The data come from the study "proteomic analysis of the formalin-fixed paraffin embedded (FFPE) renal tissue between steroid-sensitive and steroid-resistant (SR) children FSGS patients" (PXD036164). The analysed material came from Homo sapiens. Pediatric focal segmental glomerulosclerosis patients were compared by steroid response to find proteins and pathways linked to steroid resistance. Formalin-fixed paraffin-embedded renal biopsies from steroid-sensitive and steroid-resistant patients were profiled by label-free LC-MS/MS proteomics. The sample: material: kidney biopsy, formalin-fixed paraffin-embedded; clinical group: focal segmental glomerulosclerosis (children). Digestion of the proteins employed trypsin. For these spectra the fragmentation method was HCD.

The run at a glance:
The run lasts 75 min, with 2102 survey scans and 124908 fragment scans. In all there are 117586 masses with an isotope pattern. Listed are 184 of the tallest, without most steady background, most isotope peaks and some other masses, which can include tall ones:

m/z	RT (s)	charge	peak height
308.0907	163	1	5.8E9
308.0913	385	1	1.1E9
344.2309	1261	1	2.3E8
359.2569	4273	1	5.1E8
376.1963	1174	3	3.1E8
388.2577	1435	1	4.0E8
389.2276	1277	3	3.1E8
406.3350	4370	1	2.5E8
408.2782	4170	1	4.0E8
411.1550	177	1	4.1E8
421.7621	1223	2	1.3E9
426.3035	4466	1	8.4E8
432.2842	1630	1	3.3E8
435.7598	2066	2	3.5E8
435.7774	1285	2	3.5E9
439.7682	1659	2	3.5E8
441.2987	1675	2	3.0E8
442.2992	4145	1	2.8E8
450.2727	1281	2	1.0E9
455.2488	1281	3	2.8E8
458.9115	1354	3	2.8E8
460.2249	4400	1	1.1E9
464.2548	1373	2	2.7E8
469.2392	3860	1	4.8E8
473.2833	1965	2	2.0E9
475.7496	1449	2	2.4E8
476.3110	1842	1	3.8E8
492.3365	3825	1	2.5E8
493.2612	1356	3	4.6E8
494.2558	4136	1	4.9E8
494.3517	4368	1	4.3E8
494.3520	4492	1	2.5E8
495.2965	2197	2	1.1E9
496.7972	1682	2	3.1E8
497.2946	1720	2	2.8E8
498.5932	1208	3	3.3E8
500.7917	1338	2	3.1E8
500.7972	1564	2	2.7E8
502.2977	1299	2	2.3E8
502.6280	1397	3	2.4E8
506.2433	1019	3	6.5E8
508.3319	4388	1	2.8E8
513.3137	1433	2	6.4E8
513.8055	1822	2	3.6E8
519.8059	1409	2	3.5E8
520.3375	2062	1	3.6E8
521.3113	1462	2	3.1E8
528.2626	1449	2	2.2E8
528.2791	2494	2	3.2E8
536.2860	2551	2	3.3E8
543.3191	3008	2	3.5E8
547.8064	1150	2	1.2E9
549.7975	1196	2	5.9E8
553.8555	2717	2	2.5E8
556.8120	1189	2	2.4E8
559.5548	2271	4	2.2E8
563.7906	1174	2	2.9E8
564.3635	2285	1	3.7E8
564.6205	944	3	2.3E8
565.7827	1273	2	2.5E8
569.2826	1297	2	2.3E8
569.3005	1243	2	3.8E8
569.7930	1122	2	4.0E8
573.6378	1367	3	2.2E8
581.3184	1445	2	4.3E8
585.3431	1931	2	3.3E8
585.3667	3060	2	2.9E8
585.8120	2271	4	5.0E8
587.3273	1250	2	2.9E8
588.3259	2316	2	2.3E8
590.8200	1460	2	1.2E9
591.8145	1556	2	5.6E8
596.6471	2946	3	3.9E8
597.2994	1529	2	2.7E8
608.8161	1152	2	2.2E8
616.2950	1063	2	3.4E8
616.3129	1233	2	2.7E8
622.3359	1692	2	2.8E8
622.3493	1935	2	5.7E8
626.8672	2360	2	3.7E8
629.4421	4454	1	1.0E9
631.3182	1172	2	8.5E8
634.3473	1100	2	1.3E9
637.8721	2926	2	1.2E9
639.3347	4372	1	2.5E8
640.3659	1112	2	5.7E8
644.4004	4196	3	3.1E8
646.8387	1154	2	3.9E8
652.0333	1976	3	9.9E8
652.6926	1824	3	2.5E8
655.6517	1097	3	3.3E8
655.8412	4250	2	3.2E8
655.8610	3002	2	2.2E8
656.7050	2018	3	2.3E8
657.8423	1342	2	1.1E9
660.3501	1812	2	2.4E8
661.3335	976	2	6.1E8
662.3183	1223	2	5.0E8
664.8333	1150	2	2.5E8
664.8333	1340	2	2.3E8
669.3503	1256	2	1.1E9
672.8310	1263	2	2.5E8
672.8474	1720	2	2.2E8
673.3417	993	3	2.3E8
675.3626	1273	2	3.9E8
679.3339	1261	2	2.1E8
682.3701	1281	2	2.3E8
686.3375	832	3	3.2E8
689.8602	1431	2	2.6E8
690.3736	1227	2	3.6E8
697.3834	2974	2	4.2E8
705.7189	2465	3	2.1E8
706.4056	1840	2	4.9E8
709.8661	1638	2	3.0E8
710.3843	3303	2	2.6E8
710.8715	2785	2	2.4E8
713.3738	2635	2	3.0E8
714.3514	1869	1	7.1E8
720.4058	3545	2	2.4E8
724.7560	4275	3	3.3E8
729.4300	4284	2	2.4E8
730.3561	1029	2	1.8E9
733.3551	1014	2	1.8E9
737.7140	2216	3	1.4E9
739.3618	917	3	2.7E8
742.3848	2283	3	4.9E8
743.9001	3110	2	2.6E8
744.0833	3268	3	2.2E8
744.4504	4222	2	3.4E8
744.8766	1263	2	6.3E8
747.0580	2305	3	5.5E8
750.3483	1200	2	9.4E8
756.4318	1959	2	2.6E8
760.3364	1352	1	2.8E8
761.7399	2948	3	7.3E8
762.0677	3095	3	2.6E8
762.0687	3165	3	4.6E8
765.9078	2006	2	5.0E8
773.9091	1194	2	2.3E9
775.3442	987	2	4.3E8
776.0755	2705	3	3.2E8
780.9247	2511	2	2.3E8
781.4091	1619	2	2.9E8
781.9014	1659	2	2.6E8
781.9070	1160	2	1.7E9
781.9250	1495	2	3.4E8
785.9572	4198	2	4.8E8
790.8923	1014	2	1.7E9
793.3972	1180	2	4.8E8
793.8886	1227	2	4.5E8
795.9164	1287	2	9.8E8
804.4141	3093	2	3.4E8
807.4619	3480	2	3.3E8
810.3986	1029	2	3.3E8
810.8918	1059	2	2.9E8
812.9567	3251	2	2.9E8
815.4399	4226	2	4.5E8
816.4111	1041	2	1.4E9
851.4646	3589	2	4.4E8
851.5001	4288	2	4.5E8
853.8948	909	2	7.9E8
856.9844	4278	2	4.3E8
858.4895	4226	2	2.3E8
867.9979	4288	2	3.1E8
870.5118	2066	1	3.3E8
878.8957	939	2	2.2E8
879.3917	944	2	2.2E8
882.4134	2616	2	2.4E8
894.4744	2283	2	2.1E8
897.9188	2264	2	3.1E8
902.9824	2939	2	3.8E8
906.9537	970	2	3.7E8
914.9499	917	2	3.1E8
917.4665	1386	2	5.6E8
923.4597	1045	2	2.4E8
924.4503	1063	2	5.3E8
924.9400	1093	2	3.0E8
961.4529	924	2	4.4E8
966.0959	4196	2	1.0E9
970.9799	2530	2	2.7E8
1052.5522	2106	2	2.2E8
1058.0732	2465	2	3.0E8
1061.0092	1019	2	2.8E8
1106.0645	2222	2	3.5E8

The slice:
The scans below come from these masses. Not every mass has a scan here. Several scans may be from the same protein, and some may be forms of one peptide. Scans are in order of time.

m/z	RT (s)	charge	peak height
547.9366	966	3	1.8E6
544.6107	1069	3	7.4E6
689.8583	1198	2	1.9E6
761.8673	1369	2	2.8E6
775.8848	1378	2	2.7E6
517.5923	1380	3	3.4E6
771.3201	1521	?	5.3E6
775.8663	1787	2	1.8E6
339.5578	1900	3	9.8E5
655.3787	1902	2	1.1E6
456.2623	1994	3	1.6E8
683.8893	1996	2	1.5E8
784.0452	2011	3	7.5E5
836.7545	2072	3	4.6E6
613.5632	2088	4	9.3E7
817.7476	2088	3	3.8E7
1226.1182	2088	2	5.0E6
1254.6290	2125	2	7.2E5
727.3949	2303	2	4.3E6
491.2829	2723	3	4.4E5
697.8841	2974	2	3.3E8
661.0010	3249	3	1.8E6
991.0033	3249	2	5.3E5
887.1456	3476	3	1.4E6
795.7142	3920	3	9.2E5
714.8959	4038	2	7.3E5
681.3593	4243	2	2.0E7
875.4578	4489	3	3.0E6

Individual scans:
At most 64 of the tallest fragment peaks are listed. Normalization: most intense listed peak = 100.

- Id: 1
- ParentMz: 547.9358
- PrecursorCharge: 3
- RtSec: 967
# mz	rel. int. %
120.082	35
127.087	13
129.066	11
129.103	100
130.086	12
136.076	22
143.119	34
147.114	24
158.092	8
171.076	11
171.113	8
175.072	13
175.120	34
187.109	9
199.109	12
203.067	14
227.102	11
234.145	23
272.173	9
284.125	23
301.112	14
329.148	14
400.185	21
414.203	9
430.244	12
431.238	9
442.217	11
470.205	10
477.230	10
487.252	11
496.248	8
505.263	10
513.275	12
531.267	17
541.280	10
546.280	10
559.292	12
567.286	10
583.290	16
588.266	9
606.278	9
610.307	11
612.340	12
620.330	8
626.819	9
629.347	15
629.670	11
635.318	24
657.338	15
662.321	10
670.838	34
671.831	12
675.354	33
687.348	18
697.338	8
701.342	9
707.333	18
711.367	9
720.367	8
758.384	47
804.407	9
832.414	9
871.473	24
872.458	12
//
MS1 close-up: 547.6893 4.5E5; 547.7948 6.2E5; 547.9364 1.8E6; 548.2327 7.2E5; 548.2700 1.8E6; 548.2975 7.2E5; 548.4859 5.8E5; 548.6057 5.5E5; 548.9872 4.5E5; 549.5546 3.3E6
Best candidate: DSVASSSHIAQEASPR (99%)
Protein: Sickle tail protein homolog (KIAA1217, Q5T5P2)
Matched peaks: [(175.12, "y1"), (272.17, "y2"), (430.24, "y4"), (559.29, "y5"), (687.35, "y6"), (758.38, "y7"), (871.47, "y8"), (635.32, "y12^2"), (670.84, "y13^2"), (720.37, "y14^2"), (203.07, "b2"), (158.09, "y1-NH3"), (541.28, "y5-H2O"), (496.25, "y9-NH3^2"), (583.29, "y11-NH3^2"), (662.32, "y13-NH3^2"), (711.37, "y14-H2O^2"), (284.13, "b3-H2O"), (175.07, "a2"), (329.15, "int(AQE)"), (400.19, "int(AQEA)")]

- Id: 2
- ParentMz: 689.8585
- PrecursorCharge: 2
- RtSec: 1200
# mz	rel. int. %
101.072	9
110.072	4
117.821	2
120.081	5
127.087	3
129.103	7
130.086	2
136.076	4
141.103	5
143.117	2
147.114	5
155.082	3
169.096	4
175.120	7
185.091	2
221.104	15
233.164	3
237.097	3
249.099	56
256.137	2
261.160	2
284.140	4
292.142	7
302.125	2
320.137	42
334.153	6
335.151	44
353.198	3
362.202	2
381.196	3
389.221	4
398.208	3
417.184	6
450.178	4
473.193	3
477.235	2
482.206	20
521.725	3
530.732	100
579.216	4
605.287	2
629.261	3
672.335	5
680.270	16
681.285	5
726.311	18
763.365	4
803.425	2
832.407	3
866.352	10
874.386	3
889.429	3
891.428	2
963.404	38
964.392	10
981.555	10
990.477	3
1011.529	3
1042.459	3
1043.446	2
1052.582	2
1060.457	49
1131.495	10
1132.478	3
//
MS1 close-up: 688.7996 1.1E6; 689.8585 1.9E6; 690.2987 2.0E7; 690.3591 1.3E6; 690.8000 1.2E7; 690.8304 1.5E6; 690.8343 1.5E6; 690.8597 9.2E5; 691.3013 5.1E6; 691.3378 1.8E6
Best candidate: LFQVQGTGAN(deam)NTK (50%)
Protein: Villin-1 (VIL1, P09327), if the peptide is right
Matched peaks: [(147.11, "y1"), (362.20, "y3"), (477.24, "y4"), (605.29, "y6"), (763.37, "y8"), (891.43, "y9"), (990.48, "y10"), (261.16, "b2"), (389.22, "b3"), (129.10, "y1-H2O"), (130.09, "y1-NH3"), (874.39, "y9-NH3"), (233.16, "a2"), (101.07, "imm. Q"), (120.08, "imm. F")]

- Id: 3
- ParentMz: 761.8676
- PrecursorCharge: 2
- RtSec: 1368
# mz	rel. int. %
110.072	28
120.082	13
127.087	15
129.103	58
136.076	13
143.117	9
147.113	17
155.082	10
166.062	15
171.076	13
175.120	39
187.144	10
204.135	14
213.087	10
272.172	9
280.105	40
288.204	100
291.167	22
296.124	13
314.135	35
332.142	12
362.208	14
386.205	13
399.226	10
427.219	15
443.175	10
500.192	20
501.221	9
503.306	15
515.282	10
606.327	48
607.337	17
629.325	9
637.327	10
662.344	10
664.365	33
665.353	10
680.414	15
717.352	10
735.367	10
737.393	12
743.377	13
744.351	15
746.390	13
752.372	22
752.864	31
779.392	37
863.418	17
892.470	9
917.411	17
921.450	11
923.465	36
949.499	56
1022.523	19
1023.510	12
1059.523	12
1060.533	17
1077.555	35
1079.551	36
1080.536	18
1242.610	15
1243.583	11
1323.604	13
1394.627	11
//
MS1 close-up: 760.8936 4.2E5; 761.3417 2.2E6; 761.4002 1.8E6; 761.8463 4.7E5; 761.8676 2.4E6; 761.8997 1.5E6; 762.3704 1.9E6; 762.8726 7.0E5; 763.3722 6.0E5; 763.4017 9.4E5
Best candidate: KAADDTWEPFASGK (99%)
Protein: Transthyretin (TTR, P02766)
Matched peaks: [(147.11, "y1"), (204.14, "y2"), (291.17, "y3"), (362.21, "y4"), (606.33, "y6"), (735.37, "y7"), (921.45, "y8"), (1323.60, "y12"), (1394.63, "y13"), (386.21, "b4"), (917.41, "b8"), (129.10, "y1-H2O"), (717.35, "y7-H2O"), (752.86, "p-H2O^2"), (120.08, "imm. F")]

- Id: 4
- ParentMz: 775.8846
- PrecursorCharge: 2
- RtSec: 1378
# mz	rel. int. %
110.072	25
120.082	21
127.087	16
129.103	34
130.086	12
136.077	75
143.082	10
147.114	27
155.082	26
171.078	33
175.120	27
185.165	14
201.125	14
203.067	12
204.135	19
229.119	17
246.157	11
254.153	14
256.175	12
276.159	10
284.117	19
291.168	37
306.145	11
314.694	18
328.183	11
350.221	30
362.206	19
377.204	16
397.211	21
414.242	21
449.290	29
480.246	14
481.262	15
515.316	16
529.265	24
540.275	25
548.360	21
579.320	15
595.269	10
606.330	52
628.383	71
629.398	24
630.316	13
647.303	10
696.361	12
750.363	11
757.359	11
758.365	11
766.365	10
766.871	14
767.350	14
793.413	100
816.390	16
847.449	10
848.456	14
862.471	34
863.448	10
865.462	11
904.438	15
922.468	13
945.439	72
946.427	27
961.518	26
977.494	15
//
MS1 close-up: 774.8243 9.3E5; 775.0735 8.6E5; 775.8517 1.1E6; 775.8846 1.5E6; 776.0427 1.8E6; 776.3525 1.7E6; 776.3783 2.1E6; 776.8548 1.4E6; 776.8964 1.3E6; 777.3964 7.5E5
Best candidate: unknown

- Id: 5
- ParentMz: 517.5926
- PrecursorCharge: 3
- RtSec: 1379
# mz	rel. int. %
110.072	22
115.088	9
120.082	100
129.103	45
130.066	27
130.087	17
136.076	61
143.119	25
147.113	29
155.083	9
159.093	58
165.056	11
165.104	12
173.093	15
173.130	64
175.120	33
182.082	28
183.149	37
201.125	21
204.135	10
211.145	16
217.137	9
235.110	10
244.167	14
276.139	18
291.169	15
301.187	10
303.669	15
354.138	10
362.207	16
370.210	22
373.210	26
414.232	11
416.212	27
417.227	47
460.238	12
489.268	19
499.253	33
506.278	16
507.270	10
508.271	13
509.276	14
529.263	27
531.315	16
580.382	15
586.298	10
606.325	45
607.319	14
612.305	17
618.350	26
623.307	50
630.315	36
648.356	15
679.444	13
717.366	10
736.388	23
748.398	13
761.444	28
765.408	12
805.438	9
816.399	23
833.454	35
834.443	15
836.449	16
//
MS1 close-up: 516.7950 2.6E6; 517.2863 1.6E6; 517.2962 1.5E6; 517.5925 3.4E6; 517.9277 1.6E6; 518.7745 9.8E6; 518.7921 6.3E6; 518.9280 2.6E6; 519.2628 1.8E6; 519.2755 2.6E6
Best candidate: no reliable match

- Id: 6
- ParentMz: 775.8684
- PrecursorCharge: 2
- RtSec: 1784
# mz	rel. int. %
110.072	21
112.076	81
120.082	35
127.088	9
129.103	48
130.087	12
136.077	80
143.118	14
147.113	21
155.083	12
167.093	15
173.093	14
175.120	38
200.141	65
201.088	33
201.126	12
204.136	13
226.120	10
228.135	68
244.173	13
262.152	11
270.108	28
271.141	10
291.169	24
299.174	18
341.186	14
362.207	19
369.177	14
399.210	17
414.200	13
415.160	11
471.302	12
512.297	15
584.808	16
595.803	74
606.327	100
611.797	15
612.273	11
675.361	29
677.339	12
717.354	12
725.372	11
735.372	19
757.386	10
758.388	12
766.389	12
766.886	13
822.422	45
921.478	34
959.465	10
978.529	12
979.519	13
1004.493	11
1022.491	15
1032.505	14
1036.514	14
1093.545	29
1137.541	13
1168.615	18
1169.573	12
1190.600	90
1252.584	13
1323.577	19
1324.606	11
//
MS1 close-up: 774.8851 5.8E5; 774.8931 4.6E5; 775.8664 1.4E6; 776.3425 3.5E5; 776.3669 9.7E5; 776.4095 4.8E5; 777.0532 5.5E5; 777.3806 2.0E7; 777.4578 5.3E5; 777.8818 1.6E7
Against scan 3, this peptide measures about 28.00 Da heavier. Shared peaks include scan 3's y1, y2, y3, y4, y6, y7 and y12. Moved by the same mass: scan 3's b4 to 414.20.
Best candidate: K(fo)AADDTWEPFASGK (90%)
Protein: Transthyretin (TTR, P02766)
Matched peaks: [(147.11, "y1"), (204.14, "y2"), (291.17, "y3"), (362.21, "y4"), (606.33, "y6"), (735.37, "y7"), (1022.49, "y9"), (1137.54, "y10"), (1323.58, "y12"), (228.14, "b2"), (299.17, "b3"), (414.20, "b4"), (130.09, "y1-NH3"), (717.35, "y7-H2O"), (1004.49, "y9-H2O"), (612.27, "b6-H2O"), (129.10, "a1"), (200.14, "a2"), (120.08, "imm. F")]

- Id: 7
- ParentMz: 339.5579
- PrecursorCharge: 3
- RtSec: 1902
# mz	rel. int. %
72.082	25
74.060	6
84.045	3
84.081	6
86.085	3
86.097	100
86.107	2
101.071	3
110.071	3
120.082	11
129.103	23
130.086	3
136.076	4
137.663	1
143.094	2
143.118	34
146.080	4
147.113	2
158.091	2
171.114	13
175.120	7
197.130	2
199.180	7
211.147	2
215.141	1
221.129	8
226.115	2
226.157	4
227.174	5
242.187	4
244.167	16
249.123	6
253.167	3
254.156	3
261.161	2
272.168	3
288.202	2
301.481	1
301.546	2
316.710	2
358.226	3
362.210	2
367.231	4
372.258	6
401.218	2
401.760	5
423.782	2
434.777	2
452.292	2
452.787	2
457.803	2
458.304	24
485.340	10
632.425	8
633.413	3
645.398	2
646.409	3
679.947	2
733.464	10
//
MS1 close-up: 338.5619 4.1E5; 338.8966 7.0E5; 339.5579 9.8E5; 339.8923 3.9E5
Best candidate: LGLTFLKPK (99%)
Protein: Tubulin-specific chaperone D (TBCD, Q9BTW9)
Matched peaks: [(147.11, "y1"), (74.06, "y1^2"), (244.17, "y2"), (372.26, "y3"), (485.34, "y4"), (632.43, "y5"), (316.71, "y5^2"), (733.46, "y6"), (367.23, "y6^2"), (423.78, "y7^2"), (452.29, "y8^2"), (171.11, "b2"), (645.40, "b6"), (129.10, "y1-H2O"), (130.09, "y1-NH3"), (226.16, "y2-H2O"), (358.23, "y6-H2O^2"), (143.12, "a2"), (197.13, "int(LT-H2O)"), (215.14, "int(LT)"), (221.13, "int(TF-CO)"), (242.19, "int(LK)"), (249.12, "int(TF)"), (261.16, "int(FL)"), (362.21, "int(LTF)"), (84.08, "imm. K-NH3"), (86.10, "imm. L/I"), (120.08, "imm. F")]

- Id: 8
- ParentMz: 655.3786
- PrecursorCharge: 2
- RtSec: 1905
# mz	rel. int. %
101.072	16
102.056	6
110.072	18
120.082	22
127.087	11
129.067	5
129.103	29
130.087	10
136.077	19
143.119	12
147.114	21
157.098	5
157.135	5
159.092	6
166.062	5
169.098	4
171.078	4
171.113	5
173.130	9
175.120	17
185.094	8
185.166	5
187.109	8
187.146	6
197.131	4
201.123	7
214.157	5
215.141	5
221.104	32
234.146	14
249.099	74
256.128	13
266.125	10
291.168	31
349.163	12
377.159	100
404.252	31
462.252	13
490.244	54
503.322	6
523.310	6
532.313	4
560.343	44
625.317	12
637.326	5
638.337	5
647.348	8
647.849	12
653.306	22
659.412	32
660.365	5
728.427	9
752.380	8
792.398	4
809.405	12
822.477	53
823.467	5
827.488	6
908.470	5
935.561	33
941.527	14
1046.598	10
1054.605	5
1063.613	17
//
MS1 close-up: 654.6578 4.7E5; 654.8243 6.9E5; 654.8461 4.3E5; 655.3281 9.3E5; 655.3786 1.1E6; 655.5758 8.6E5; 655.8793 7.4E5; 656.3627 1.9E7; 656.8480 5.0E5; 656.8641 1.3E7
Best candidate: SPAINVAVHVFR (75%)
Protein: Transthyretin (TTR, P02766), if the peptide is right
Matched peaks: [(175.12, "y1"), (728.43, "y6"), (827.49, "y7"), (941.53, "y8"), (1054.61, "y9"), (185.09, "b2"), (256.13, "b3"), (157.10, "a2"), (110.07, "imm. H"), (120.08, "imm. F")]

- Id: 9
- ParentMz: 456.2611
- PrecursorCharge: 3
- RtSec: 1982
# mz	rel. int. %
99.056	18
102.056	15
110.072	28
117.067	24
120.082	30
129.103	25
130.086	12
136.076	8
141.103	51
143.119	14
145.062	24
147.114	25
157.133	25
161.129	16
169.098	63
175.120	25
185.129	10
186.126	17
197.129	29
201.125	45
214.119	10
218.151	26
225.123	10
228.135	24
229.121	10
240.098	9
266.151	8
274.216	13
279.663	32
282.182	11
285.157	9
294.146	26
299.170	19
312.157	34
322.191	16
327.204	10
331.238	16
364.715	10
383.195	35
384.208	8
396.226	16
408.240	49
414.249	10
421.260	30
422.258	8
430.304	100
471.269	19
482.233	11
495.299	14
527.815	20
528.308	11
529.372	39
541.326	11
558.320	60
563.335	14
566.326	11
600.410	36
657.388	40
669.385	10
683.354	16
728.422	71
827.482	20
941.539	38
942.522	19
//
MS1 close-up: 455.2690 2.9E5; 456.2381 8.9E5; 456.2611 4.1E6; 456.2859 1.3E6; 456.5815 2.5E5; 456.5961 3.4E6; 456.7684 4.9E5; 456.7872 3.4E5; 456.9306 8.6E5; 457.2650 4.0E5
Best candidate: GSPAINVAVHVFR (99%)
Protein: Transthyretin (TTR, P02766)
Matched peaks: [(175.12, "y1"), (322.19, "y2"), (421.26, "y3"), (558.32, "y4"), (279.66, "y4^2"), (657.39, "y5"), (728.42, "y6"), (364.72, "y6^2"), (827.48, "y7"), (414.25, "y7^2"), (941.54, "y8"), (471.27, "y8^2"), (527.82, "y9^2"), (563.34, "y10^2"), (408.24, "y11^3"), (145.06, "b2"), (117.07, "a2"), (214.12, "a3"), (282.18, "int(PAI)"), (285.16, "int(NVA)"), (327.20, "int(INV)"), (384.21, "int(HVF)"), (396.23, "int(PAIN)"), (495.30, "int(PAINV)"), (110.07, "imm. H"), (120.08, "imm. F")]

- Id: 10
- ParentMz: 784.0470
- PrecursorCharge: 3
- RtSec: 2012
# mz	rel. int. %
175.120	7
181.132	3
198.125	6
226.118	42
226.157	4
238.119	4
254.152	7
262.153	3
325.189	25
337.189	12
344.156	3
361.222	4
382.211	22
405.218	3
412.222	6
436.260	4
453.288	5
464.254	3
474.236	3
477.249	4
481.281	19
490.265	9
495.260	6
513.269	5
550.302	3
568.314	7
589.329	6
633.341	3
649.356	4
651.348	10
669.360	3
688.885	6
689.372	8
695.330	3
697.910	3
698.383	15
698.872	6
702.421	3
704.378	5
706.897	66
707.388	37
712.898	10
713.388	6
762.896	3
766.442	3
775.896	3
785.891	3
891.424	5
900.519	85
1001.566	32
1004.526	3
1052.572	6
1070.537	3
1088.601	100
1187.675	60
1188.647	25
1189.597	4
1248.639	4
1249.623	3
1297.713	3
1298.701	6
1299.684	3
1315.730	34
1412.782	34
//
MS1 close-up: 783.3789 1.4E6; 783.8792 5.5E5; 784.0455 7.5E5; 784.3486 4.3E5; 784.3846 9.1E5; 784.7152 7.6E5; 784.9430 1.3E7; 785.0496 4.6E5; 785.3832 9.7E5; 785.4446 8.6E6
Best candidate: IPMDIM(ox)EQQPFLSDSKPSDR (40%); else IPM(ox)DIMEQQPFLSDSKPSDR (20%)
Too few site-determining ions to place the modification firmly.
Protein: Electrogenic sodium bicarbonate cotransporter 1 (SLC4A4, Q9Y6R1), if the peptide is right
Matched peaks (best match): [(175.12, "y1"), (474.24, "y4"), (891.42, "y8"), (1248.64, "y11")]

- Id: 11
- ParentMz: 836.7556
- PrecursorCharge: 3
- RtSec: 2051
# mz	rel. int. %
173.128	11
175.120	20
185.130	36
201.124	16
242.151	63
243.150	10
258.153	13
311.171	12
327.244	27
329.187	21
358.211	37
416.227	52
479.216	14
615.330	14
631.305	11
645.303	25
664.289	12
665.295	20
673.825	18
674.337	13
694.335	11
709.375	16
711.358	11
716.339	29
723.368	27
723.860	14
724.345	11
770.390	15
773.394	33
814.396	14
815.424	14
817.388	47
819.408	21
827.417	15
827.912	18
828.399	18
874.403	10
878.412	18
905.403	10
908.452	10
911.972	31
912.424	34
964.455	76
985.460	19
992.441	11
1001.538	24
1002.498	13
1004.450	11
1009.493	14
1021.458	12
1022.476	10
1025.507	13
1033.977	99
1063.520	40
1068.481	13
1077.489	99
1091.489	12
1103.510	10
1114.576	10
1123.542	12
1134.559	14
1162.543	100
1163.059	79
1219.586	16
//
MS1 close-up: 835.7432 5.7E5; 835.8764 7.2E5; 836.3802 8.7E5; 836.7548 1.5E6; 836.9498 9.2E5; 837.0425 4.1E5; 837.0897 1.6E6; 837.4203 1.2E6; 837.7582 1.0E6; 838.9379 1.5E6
Best candidate: ALGISPFH(cam)EHAEVVFTANDSGPR (30%); else ALGISPFHEH(cam)AEVVFTANDSGPR (30%)
Too few site-determining ions to place the modification firmly.
Protein: Transthyretin (TTR, P02766), if the peptide is right
Matched peaks (best match): [(175.12, "y1"), (329.19, "y3"), (416.23, "y4"), (645.30, "y6"), (716.34, "y7"), (817.39, "y8"), (964.46, "y9"), (1063.52, "y10"), (985.46, "y17^2"), (1033.98, "y18^2"), (1077.49, "y19^2"), (1162.54, "y21^2"), (185.13, "b2"), (242.15, "b3"), (1009.49, "b9"), (673.83, "b12^2"), (723.37, "b13^2"), (1068.48, "y19-H2O^2"), (173.13, "int(IS-CO)"), (201.12, "int(IS)")]

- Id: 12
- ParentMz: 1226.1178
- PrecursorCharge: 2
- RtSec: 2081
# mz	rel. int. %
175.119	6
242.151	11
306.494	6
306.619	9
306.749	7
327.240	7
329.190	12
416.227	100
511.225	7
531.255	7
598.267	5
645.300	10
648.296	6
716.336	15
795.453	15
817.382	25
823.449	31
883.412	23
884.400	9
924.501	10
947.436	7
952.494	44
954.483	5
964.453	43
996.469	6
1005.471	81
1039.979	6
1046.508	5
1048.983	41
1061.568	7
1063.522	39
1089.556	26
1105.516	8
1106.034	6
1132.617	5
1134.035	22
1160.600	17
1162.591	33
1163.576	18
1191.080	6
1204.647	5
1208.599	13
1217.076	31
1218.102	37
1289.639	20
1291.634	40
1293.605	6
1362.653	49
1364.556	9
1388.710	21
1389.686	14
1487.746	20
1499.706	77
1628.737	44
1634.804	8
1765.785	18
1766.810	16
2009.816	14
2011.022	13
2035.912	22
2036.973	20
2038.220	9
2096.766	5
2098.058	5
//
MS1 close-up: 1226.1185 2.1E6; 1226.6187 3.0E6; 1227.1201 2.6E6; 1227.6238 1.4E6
Best candidate: ALGISPFHEHAEVVFTANDSGPR (99%)
Protein: Transthyretin (TTR, P02766)
Matched peaks: [(175.12, "y1"), (329.19, "y3"), (416.23, "y4"), (531.26, "y5"), (645.30, "y6"), (716.34, "y7"), (817.38, "y8"), (964.45, "y9"), (1063.52, "y10"), (1162.59, "y11"), (1291.63, "y12"), (1362.65, "y13"), (1499.71, "y14"), (1628.74, "y15"), (883.41, "y16^2"), (1005.47, "y18^2"), (1048.98, "y19^2"), (1105.52, "y20^2"), (1134.04, "y21^2"), (242.15, "b3"), (823.45, "b8"), (952.49, "b9"), (1089.56, "b10"), (1160.60, "b11"), (1289.64, "b12"), (1388.71, "b13"), (1487.75, "b14"), (1634.80, "b15"), (947.44, "y9-NH3"), (1046.51, "y10-NH3"), (996.47, "y18-H2O^2"), (1039.98, "y19-H2O^2"), (795.45, "a8"), (924.50, "a9")]

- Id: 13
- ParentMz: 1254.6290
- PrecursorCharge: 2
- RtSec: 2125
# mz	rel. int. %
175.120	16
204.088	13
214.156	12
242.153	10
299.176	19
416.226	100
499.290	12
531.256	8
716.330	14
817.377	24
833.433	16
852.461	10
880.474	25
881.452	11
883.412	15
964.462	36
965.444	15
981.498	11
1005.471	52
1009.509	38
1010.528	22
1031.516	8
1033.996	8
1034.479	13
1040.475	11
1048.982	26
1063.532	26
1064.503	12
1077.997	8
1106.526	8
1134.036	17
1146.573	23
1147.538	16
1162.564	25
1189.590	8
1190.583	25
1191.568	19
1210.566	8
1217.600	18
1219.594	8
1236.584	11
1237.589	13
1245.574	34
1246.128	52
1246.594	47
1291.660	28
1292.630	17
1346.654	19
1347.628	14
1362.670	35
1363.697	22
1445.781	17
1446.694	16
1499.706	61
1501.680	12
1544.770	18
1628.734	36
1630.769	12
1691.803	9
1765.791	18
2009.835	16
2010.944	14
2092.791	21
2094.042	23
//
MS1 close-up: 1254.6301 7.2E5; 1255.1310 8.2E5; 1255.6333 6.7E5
Compared with scan 12, this peptide measures about 57.02 Da heavier. The peaks in common include scan 12's y9, y10, y13, y14, y16^2, y18^2, y19^2 and y21^2. Shifted by that mass: that scan's b3 to 299.18, b8 to 880.47, b9 to 1009.51, b10 to 1146.57, b11 to 1217.60.
Best candidate: (cam)-ALGISPFHEHAEVVFTANDSGPR (85%)
Protein: Transthyretin (TTR, P02766)
Matched peaks: [(175.12, "y1"), (416.23, "y4"), (531.26, "y5"), (716.33, "y7"), (817.38, "y8"), (964.46, "y9"), (1063.53, "y10"), (1162.56, "y11"), (1362.67, "y13"), (1499.71, "y14"), (1765.79, "y16"), (883.41, "y16^2"), (1005.47, "y18^2"), (1048.98, "y19^2"), (1134.04, "y21^2"), (1190.58, "y22^2"), (242.15, "b2"), (299.18, "b3"), (499.29, "b5"), (880.47, "b8"), (1009.51, "b9"), (1146.57, "b10"), (1217.60, "b11"), (1346.65, "b12"), (1544.77, "b14"), (1040.48, "y19-NH3^2"), (214.16, "a2"), (1246.13, "p-NH3^2")]

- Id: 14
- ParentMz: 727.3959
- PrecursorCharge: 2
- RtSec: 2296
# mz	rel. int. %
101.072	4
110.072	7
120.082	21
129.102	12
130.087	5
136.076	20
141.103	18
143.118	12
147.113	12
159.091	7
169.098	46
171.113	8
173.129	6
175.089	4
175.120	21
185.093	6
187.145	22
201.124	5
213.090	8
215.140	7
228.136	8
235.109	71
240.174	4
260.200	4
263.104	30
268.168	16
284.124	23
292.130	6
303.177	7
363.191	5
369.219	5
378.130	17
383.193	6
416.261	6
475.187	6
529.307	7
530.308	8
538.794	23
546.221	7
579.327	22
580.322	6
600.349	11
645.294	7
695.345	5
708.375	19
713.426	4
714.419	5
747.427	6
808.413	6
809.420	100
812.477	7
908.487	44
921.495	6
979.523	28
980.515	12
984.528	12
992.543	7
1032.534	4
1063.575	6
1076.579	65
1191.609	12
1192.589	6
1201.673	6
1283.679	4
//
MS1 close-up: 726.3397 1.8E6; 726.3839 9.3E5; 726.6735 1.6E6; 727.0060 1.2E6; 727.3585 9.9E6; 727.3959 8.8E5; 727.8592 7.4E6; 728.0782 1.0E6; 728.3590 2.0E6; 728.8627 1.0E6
Best candidate: VAGYAALLEQYQK (90%)
Protein: Alpha-soluble NSF attachment protein (NAPA, P54920)
Matched peaks: [(147.11, "y1"), (695.35, "y5"), (808.41, "y6"), (921.50, "y7"), (992.54, "y8"), (1063.58, "y9"), (1283.68, "y11"), (171.11, "b2"), (228.14, "b3"), (129.10, "y1-H2O"), (130.09, "y1-NH3"), (143.12, "a2"), (101.07, "imm. Q"), (136.08, "imm. Y")]
Likely interfering peptide: DFDPAVTEYIQR (2+, m/z 727.36): y1 175.12, b2 263.10, y2 303.18, b3 378.13, y3 416.26, b4 475.19, b5 546.22, y4 579.33, b6 645.29, y6 809.42, y7 908.49, y8 979.52, y9 1076.58, y10 1191.61

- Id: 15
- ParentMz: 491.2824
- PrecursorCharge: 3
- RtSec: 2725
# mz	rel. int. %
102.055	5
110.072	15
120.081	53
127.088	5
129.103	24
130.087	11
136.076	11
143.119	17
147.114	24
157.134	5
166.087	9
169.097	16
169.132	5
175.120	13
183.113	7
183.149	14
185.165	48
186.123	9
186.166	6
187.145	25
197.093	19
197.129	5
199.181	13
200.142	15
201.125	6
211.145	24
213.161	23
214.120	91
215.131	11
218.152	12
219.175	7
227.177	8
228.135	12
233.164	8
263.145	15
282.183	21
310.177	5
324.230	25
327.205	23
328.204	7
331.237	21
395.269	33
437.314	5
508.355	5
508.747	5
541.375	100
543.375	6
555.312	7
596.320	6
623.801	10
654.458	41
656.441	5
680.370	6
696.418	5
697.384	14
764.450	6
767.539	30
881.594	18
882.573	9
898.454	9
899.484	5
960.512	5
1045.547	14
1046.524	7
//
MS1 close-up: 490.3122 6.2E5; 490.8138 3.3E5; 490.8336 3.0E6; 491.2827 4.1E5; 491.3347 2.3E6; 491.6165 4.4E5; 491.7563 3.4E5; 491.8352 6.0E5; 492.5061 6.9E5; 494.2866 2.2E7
Best candidate: IVTLFSDFK(me)PYK (60%)
Protein: CD109 antigen (CD109, Q6YHK3), if the peptide is right
Matched peaks: [(147.11, "y1"), (310.18, "y2"), (696.42, "y5"), (898.45, "y7"), (1045.55, "y8"), (213.16, "b2"), (129.10, "y1-H2O"), (130.09, "y1-NH3"), (185.17, "a2"), (120.08, "imm. F"), (136.08, "imm. Y")]

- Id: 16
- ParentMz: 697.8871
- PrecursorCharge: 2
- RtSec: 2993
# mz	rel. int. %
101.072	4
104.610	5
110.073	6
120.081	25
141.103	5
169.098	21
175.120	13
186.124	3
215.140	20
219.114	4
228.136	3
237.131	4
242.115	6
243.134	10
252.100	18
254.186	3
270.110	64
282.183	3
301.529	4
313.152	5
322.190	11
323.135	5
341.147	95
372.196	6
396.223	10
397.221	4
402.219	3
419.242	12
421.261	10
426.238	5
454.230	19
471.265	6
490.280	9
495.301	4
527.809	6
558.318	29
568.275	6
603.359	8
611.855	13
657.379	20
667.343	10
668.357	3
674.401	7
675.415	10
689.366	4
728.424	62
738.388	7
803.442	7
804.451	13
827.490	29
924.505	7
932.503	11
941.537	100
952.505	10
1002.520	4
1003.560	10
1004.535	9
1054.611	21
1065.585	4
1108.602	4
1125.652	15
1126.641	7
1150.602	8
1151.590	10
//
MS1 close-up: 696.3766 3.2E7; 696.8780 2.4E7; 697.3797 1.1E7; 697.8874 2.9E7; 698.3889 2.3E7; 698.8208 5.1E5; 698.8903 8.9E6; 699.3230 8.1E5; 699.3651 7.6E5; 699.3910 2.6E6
Compared with scan 9, this peptide measures about 28.00 Da heavier. Shared peaks include scan 9's y3, y4, y5, y6, y7, y8, y8^2 and y9^2.
Best candidate: (fo)-GSPAINVAVHVFR (90%)
Protein: Transthyretin (TTR, P02766)
Matched peaks: [(175.12, "y1"), (322.19, "y2"), (421.26, "y3"), (558.32, "y4"), (657.38, "y5"), (728.42, "y6"), (827.49, "y7"), (941.54, "y8"), (471.27, "y8^2"), (1054.61, "y9"), (527.81, "y9^2"), (1125.65, "y10"), (611.86, "y11^2"), (270.11, "b3"), (341.15, "b4"), (454.23, "b5"), (568.28, "b6"), (667.34, "b7"), (738.39, "b8"), (924.51, "y8-NH3"), (252.10, "b3-H2O"), (323.14, "b4-H2O"), (242.12, "a3"), (313.15, "a4"), (426.24, "a5"), (689.37, "p-NH3^2"), (141.10, "int(PA-CO)"), (169.10, "int(PA)"), (228.14, "int(IN)"), (282.18, "int(PAI)"), (396.22, "int(PAIN)"), (110.07, "imm. H"), (120.08, "imm. F")]

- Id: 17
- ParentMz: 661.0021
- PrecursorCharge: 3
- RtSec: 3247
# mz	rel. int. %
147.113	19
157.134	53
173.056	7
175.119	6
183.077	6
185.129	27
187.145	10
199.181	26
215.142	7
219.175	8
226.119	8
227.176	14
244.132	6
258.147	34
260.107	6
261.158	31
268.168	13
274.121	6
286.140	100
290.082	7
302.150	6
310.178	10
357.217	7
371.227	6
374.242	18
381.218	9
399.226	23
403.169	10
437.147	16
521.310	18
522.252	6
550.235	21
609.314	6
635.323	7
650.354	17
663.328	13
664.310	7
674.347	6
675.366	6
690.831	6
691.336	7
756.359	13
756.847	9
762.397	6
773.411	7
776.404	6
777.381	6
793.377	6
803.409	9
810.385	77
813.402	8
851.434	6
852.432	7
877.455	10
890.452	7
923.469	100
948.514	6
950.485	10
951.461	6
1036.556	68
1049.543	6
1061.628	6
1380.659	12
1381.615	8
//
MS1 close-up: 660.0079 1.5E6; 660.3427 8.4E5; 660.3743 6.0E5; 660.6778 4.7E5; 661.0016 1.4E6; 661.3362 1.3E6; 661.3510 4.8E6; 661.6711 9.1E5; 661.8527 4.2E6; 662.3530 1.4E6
Best candidate: AIATLMSDEVFH(cam)DIAYK (65%); else AIATLMSDEVFHD(cam)IAYK (5%)
Too few site-determining ions to place the modification firmly.
Protein: Electrogenic sodium bicarbonate cotransporter 1 (SLC4A4, Q9Y6R1), if the peptide is right
Matched peaks (best match): [(147.11, "y1"), (310.18, "y2"), (381.22, "y3"), (609.31, "y5"), (950.49, "y7"), (1049.54, "y8"), (1380.66, "y11"), (690.83, "y11^2"), (756.36, "y12^2"), (185.13, "b2"), (357.22, "b4"), (803.41, "b8"), (157.13, "a2"), (691.34, "y11^2+i")]

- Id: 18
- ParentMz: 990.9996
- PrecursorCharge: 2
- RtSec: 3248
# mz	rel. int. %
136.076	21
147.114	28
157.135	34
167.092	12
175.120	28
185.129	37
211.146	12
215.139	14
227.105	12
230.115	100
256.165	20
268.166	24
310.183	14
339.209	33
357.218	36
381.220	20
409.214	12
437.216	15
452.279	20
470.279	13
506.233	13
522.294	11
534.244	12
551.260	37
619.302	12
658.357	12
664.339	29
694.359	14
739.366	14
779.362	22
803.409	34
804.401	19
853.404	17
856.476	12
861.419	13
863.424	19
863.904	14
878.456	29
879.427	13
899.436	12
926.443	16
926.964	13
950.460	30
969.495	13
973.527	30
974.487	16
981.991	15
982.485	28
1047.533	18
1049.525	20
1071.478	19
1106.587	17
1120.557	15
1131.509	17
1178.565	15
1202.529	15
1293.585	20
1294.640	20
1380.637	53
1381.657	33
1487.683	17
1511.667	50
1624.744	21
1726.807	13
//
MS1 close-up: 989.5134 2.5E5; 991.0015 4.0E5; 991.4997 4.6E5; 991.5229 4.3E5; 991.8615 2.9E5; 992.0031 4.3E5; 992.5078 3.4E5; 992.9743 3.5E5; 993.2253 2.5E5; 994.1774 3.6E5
Best candidate: AIATLMSDEVFH(cam)DIAYK (65%); else AIATLMSDEVFHD(cam)IAYK (5%)
Too few site-determining ions to place the modification firmly.
Protein: Electrogenic sodium bicarbonate cotransporter 1 (SLC4A4, Q9Y6R1), if the peptide is right
Matched peaks (best match): [(147.11, "y1"), (381.22, "y3"), (950.46, "y7"), (1049.53, "y8"), (1293.59, "y10"), (1380.64, "y11"), (1511.67, "y12"), (1624.74, "y13"), (863.42, "y14^2"), (185.13, "b2"), (256.17, "b3"), (357.22, "b4"), (803.41, "b8"), (1178.57, "b11"), (1487.68, "b13"), (339.21, "b4-H2O"), (452.28, "b5-H2O"), (157.14, "a2"), (981.99, "p-H2O^2"), (982.49, "p-NH3^2"), (215.14, "int(TL)"), (136.08, "imm. Y")]

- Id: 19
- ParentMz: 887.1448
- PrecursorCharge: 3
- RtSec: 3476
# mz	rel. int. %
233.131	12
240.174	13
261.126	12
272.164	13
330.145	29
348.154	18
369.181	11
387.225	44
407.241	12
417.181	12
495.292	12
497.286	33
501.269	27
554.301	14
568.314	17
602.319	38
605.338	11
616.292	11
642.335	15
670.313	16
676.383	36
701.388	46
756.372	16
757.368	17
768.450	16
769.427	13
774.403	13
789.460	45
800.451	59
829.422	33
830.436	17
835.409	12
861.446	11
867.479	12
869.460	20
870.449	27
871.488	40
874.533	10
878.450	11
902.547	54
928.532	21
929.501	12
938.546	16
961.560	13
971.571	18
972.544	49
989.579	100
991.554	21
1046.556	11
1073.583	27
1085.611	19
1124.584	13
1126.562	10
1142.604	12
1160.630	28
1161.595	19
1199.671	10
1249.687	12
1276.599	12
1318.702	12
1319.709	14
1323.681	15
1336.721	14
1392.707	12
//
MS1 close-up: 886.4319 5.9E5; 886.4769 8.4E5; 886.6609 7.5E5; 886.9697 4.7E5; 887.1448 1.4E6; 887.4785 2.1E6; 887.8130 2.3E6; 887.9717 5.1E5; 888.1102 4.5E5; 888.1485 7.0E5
Best candidate: RYTIAALLSPYSYSTTAVVTNPK(me)E (65%); else RYTIAALLSPYSYSTTAVVTNPKE(me) (20%)
Too few site-determining ions to place the modification firmly.
Protein: Transthyretin (TTR, P02766)
Matched peaks (best match): [(387.23, "y3"), (501.27, "y4"), (602.32, "y5"), (701.39, "y6"), (800.45, "y7"), (871.49, "y8"), (972.54, "y9"), (1073.58, "y10"), (1160.63, "y11"), (1323.68, "y12"), (605.34, "b5"), (676.38, "b6"), (789.46, "b7"), (902.55, "b8"), (989.58, "b9"), (495.29, "b9^2"), (1249.69, "b11"), (1336.72, "b12"), (272.16, "y2-H2O"), (1142.60, "y11-H2O"), (1392.71, "y13-H2O"), (1161.60, "y22-H2O^2"), (971.57, "b9-H2O"), (1318.70, "b12-H2O"), (1319.71, "b12-NH3"), (261.13, "int(PY)"), (330.15, "int(SPY-H2O)"), (348.15, "int(SPY)")]

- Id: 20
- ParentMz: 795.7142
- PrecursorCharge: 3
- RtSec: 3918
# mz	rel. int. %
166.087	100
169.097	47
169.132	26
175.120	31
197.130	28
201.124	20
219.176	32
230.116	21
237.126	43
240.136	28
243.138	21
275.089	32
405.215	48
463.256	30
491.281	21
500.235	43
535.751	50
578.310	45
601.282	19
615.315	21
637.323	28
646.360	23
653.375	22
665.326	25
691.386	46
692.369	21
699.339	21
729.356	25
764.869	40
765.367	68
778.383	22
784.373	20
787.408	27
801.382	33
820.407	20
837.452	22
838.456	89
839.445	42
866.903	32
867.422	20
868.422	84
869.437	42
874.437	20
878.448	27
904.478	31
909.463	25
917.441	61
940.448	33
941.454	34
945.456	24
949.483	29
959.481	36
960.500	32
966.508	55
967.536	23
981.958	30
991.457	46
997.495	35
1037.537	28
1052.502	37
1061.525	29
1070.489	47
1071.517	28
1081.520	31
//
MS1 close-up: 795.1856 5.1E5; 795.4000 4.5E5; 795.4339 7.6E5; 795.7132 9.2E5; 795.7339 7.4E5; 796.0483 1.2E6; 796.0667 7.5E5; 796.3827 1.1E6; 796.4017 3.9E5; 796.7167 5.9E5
Best candidate: KEEHLSIEDFTQAFGM(ox)TPAAF (98%)
Protein: Villin-1 (VIL1, P09327)
Matched peaks: [(166.09, "y1"), (237.13, "y2"), (405.22, "y4"), (637.32, "b5"), (837.45, "b7"), (966.51, "b8"), (1081.52, "b9"), (665.33, "b11^2"), (729.36, "b12^2"), (764.87, "b13^2"), (866.90, "b15^2"), (940.45, "b16^2"), (991.46, "y18-NH3^2"), (240.14, "b2-H2O"), (820.41, "b7-NH3"), (949.48, "b8-NH3"), (981.96, "b17-H2O^2"), (765.37, "b13^2+i")]

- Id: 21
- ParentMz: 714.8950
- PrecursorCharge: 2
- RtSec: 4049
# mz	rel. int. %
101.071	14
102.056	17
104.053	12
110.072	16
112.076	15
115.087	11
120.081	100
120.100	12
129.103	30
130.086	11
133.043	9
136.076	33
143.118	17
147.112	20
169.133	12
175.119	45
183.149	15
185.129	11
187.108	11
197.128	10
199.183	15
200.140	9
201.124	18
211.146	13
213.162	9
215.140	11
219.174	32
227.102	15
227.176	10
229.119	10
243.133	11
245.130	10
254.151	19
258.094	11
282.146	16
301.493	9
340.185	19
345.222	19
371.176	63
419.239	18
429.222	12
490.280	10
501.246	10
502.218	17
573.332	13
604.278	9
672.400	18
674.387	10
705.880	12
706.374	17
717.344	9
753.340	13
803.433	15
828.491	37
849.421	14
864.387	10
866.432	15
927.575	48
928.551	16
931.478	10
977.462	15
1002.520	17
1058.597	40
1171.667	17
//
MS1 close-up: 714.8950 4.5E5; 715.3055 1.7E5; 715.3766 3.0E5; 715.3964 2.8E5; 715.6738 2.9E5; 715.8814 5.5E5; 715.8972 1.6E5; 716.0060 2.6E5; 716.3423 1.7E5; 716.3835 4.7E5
Best candidate: C(cam)PLMVK(fo)VLDAVR (90%)
Protein: Transthyretin (TTR, P02766)
Matched peaks: [(175.12, "y1"), (345.22, "y3"), (573.33, "y5"), (672.40, "y6"), (828.49, "y7"), (927.58, "y8"), (1058.60, "y9"), (1171.67, "y10"), (258.09, "b2"), (371.18, "b3"), (502.22, "b4"), (133.04, "a1"), (705.88, "p-H2O^2"), (706.37, "p-NH3^2"), (104.05, "imm. M")]

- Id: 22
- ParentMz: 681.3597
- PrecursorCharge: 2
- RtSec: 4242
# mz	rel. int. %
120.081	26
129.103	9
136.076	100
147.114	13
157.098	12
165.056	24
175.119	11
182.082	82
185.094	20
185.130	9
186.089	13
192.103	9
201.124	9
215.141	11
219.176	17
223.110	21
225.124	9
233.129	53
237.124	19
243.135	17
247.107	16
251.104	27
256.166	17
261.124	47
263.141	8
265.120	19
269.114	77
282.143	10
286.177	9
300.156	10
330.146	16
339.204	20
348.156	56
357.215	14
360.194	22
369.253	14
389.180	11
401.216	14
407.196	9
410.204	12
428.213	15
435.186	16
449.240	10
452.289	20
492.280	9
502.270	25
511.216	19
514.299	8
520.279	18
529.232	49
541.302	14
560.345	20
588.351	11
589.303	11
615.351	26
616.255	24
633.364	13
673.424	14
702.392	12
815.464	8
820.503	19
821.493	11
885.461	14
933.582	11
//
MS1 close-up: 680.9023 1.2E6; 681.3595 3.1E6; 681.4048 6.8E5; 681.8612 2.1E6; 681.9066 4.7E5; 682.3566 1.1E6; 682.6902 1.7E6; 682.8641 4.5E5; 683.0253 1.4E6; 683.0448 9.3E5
Best candidate: YTIAALLSPYSY (99%)
Protein: Transthyretin (TTR, P02766)
Matched peaks: [(182.08, "y1"), (269.11, "y2"), (529.23, "y4"), (265.12, "b2"), (449.24, "b4"), (520.28, "b5"), (633.36, "b6"), (251.10, "y2-H2O"), (247.11, "b2-H2O"), (360.19, "b3-H2O"), (502.27, "b5-H2O"), (615.35, "b6-H2O"), (815.46, "b8-H2O"), (237.12, "a2"), (157.10, "int(SP-CO)"), (185.09, "int(SP)"), (185.13, "int(IA)"), (201.12, "int(LS)"), (215.14, "int(TI)"), (233.13, "int(PY-CO)"), (256.17, "int(IAA)"), (261.12, "int(PY)"), (286.18, "int(TIA)"), (330.15, "int(SPY-H2O)"), (348.16, "int(SPY)"), (357.22, "int(TIAA)"), (369.25, "int(IAAL)"), (435.19, "int(SPYS)"), (136.08, "imm. Y")]

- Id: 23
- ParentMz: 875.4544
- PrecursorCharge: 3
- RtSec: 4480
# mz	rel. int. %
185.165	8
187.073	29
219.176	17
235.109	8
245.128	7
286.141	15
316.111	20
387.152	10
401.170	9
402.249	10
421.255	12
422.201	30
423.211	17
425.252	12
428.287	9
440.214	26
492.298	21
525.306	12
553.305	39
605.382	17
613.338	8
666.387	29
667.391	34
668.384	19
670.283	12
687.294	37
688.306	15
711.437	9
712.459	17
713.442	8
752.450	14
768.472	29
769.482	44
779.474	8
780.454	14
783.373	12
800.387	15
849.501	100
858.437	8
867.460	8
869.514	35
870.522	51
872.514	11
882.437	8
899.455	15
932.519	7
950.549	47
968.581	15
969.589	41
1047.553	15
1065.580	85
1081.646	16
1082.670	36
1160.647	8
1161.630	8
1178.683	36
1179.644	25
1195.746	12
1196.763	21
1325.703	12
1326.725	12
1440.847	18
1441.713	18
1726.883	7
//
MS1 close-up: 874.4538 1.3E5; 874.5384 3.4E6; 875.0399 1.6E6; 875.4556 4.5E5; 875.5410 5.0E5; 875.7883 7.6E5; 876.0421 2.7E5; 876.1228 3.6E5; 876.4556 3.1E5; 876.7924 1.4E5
Best candidate: DAEASNVLVGEVDFLDTPFIAFVR (99%)
Protein: Electrogenic sodium bicarbonate cotransporter 1 (SLC4A4, Q9Y6R1)
Matched peaks: [(421.26, "y3"), (492.30, "y4"), (605.38, "y5"), (752.45, "y6"), (849.50, "y7"), (425.25, "y7^2"), (950.55, "y8"), (1065.58, "y9"), (1325.70, "y11"), (187.07, "b2"), (316.11, "b3"), (387.15, "b4"), (687.29, "b7"), (800.39, "b8"), (899.46, "b9"), (932.52, "y8-H2O"), (1047.55, "y9-H2O"), (1160.65, "y10-H2O"), (1161.63, "y10-NH3"), (882.44, "b9-NH3"), (286.14, "int(VGE)"), (401.17, "int(GEVD)")]

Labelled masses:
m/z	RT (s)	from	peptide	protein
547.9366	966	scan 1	DSVASSSHIAQEASPR	KIAA1217
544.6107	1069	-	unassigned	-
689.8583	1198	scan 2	LFQVQGTGAN(deam)NTK (uncertain)	VIL1, if the peptide is right
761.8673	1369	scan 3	KAADDTWEPFASGK	TTR
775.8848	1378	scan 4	unassigned	-
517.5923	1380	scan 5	unassigned	-
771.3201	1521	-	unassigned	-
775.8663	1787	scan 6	K(fo)AADDTWEPFASGK	TTR
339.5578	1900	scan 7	LGLTFLKPK	TBCD
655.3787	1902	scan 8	SPAINVAVHVFR (uncertain)	TTR, if the peptide is right
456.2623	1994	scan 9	GSPAINVAVHVFR	TTR
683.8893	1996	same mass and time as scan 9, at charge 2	GSPAINVAVHVFR	TTR
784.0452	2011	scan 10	IPMDIM(ox)EQQPFLSDSKPSDR (only a guess)	SLC4A4, if the peptide is right
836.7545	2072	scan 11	ALGISPFH(cam)EHAEVVFTANDSGPR (only a guess)	TTR, if the peptide is right
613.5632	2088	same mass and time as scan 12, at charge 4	ALGISPFHEHAEVVFTANDSGPR	TTR
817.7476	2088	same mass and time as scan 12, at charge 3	ALGISPFHEHAEVVFTANDSGPR	TTR
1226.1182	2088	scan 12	ALGISPFHEHAEVVFTANDSGPR	TTR
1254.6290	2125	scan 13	(cam)-ALGISPFHEHAEVVFTANDSGPR	TTR
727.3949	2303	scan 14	VAGYAALLEQYQK	NAPA
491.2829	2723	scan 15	IVTLFSDFK(me)PYK (uncertain)	CD109, if the peptide is right
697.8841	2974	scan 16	(fo)-GSPAINVAVHVFR	TTR
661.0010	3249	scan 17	AIATLMSDEVFH(cam)DIAYK (uncertain)	SLC4A4, if the peptide is right
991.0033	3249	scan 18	AIATLMSDEVFH(cam)DIAYK (uncertain)	SLC4A4, if the peptide is right
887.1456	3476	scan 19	RYTIAALLSPYSYSTTAVVTNPK(me)E (site uncertain)	TTR
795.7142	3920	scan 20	KEEHLSIEDFTQAFGM(ox)TPAAF	VIL1
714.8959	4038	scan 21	C(cam)PLMVK(fo)VLDAVR	TTR
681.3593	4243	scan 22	YTIAALLSPYSY	TTR
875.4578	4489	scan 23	DAEASNVLVGEVDFLDTPFIAFVR	SLC4A4

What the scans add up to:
- Scans 3, 6, 9, 12, 13, 16, 19, 21 and 22: 6 peptides of Transthyretin (TTR, P02766). These scans cover residues 30-68 and 101-147 of its 147 residues. Scans 8 and 11 may belong here too.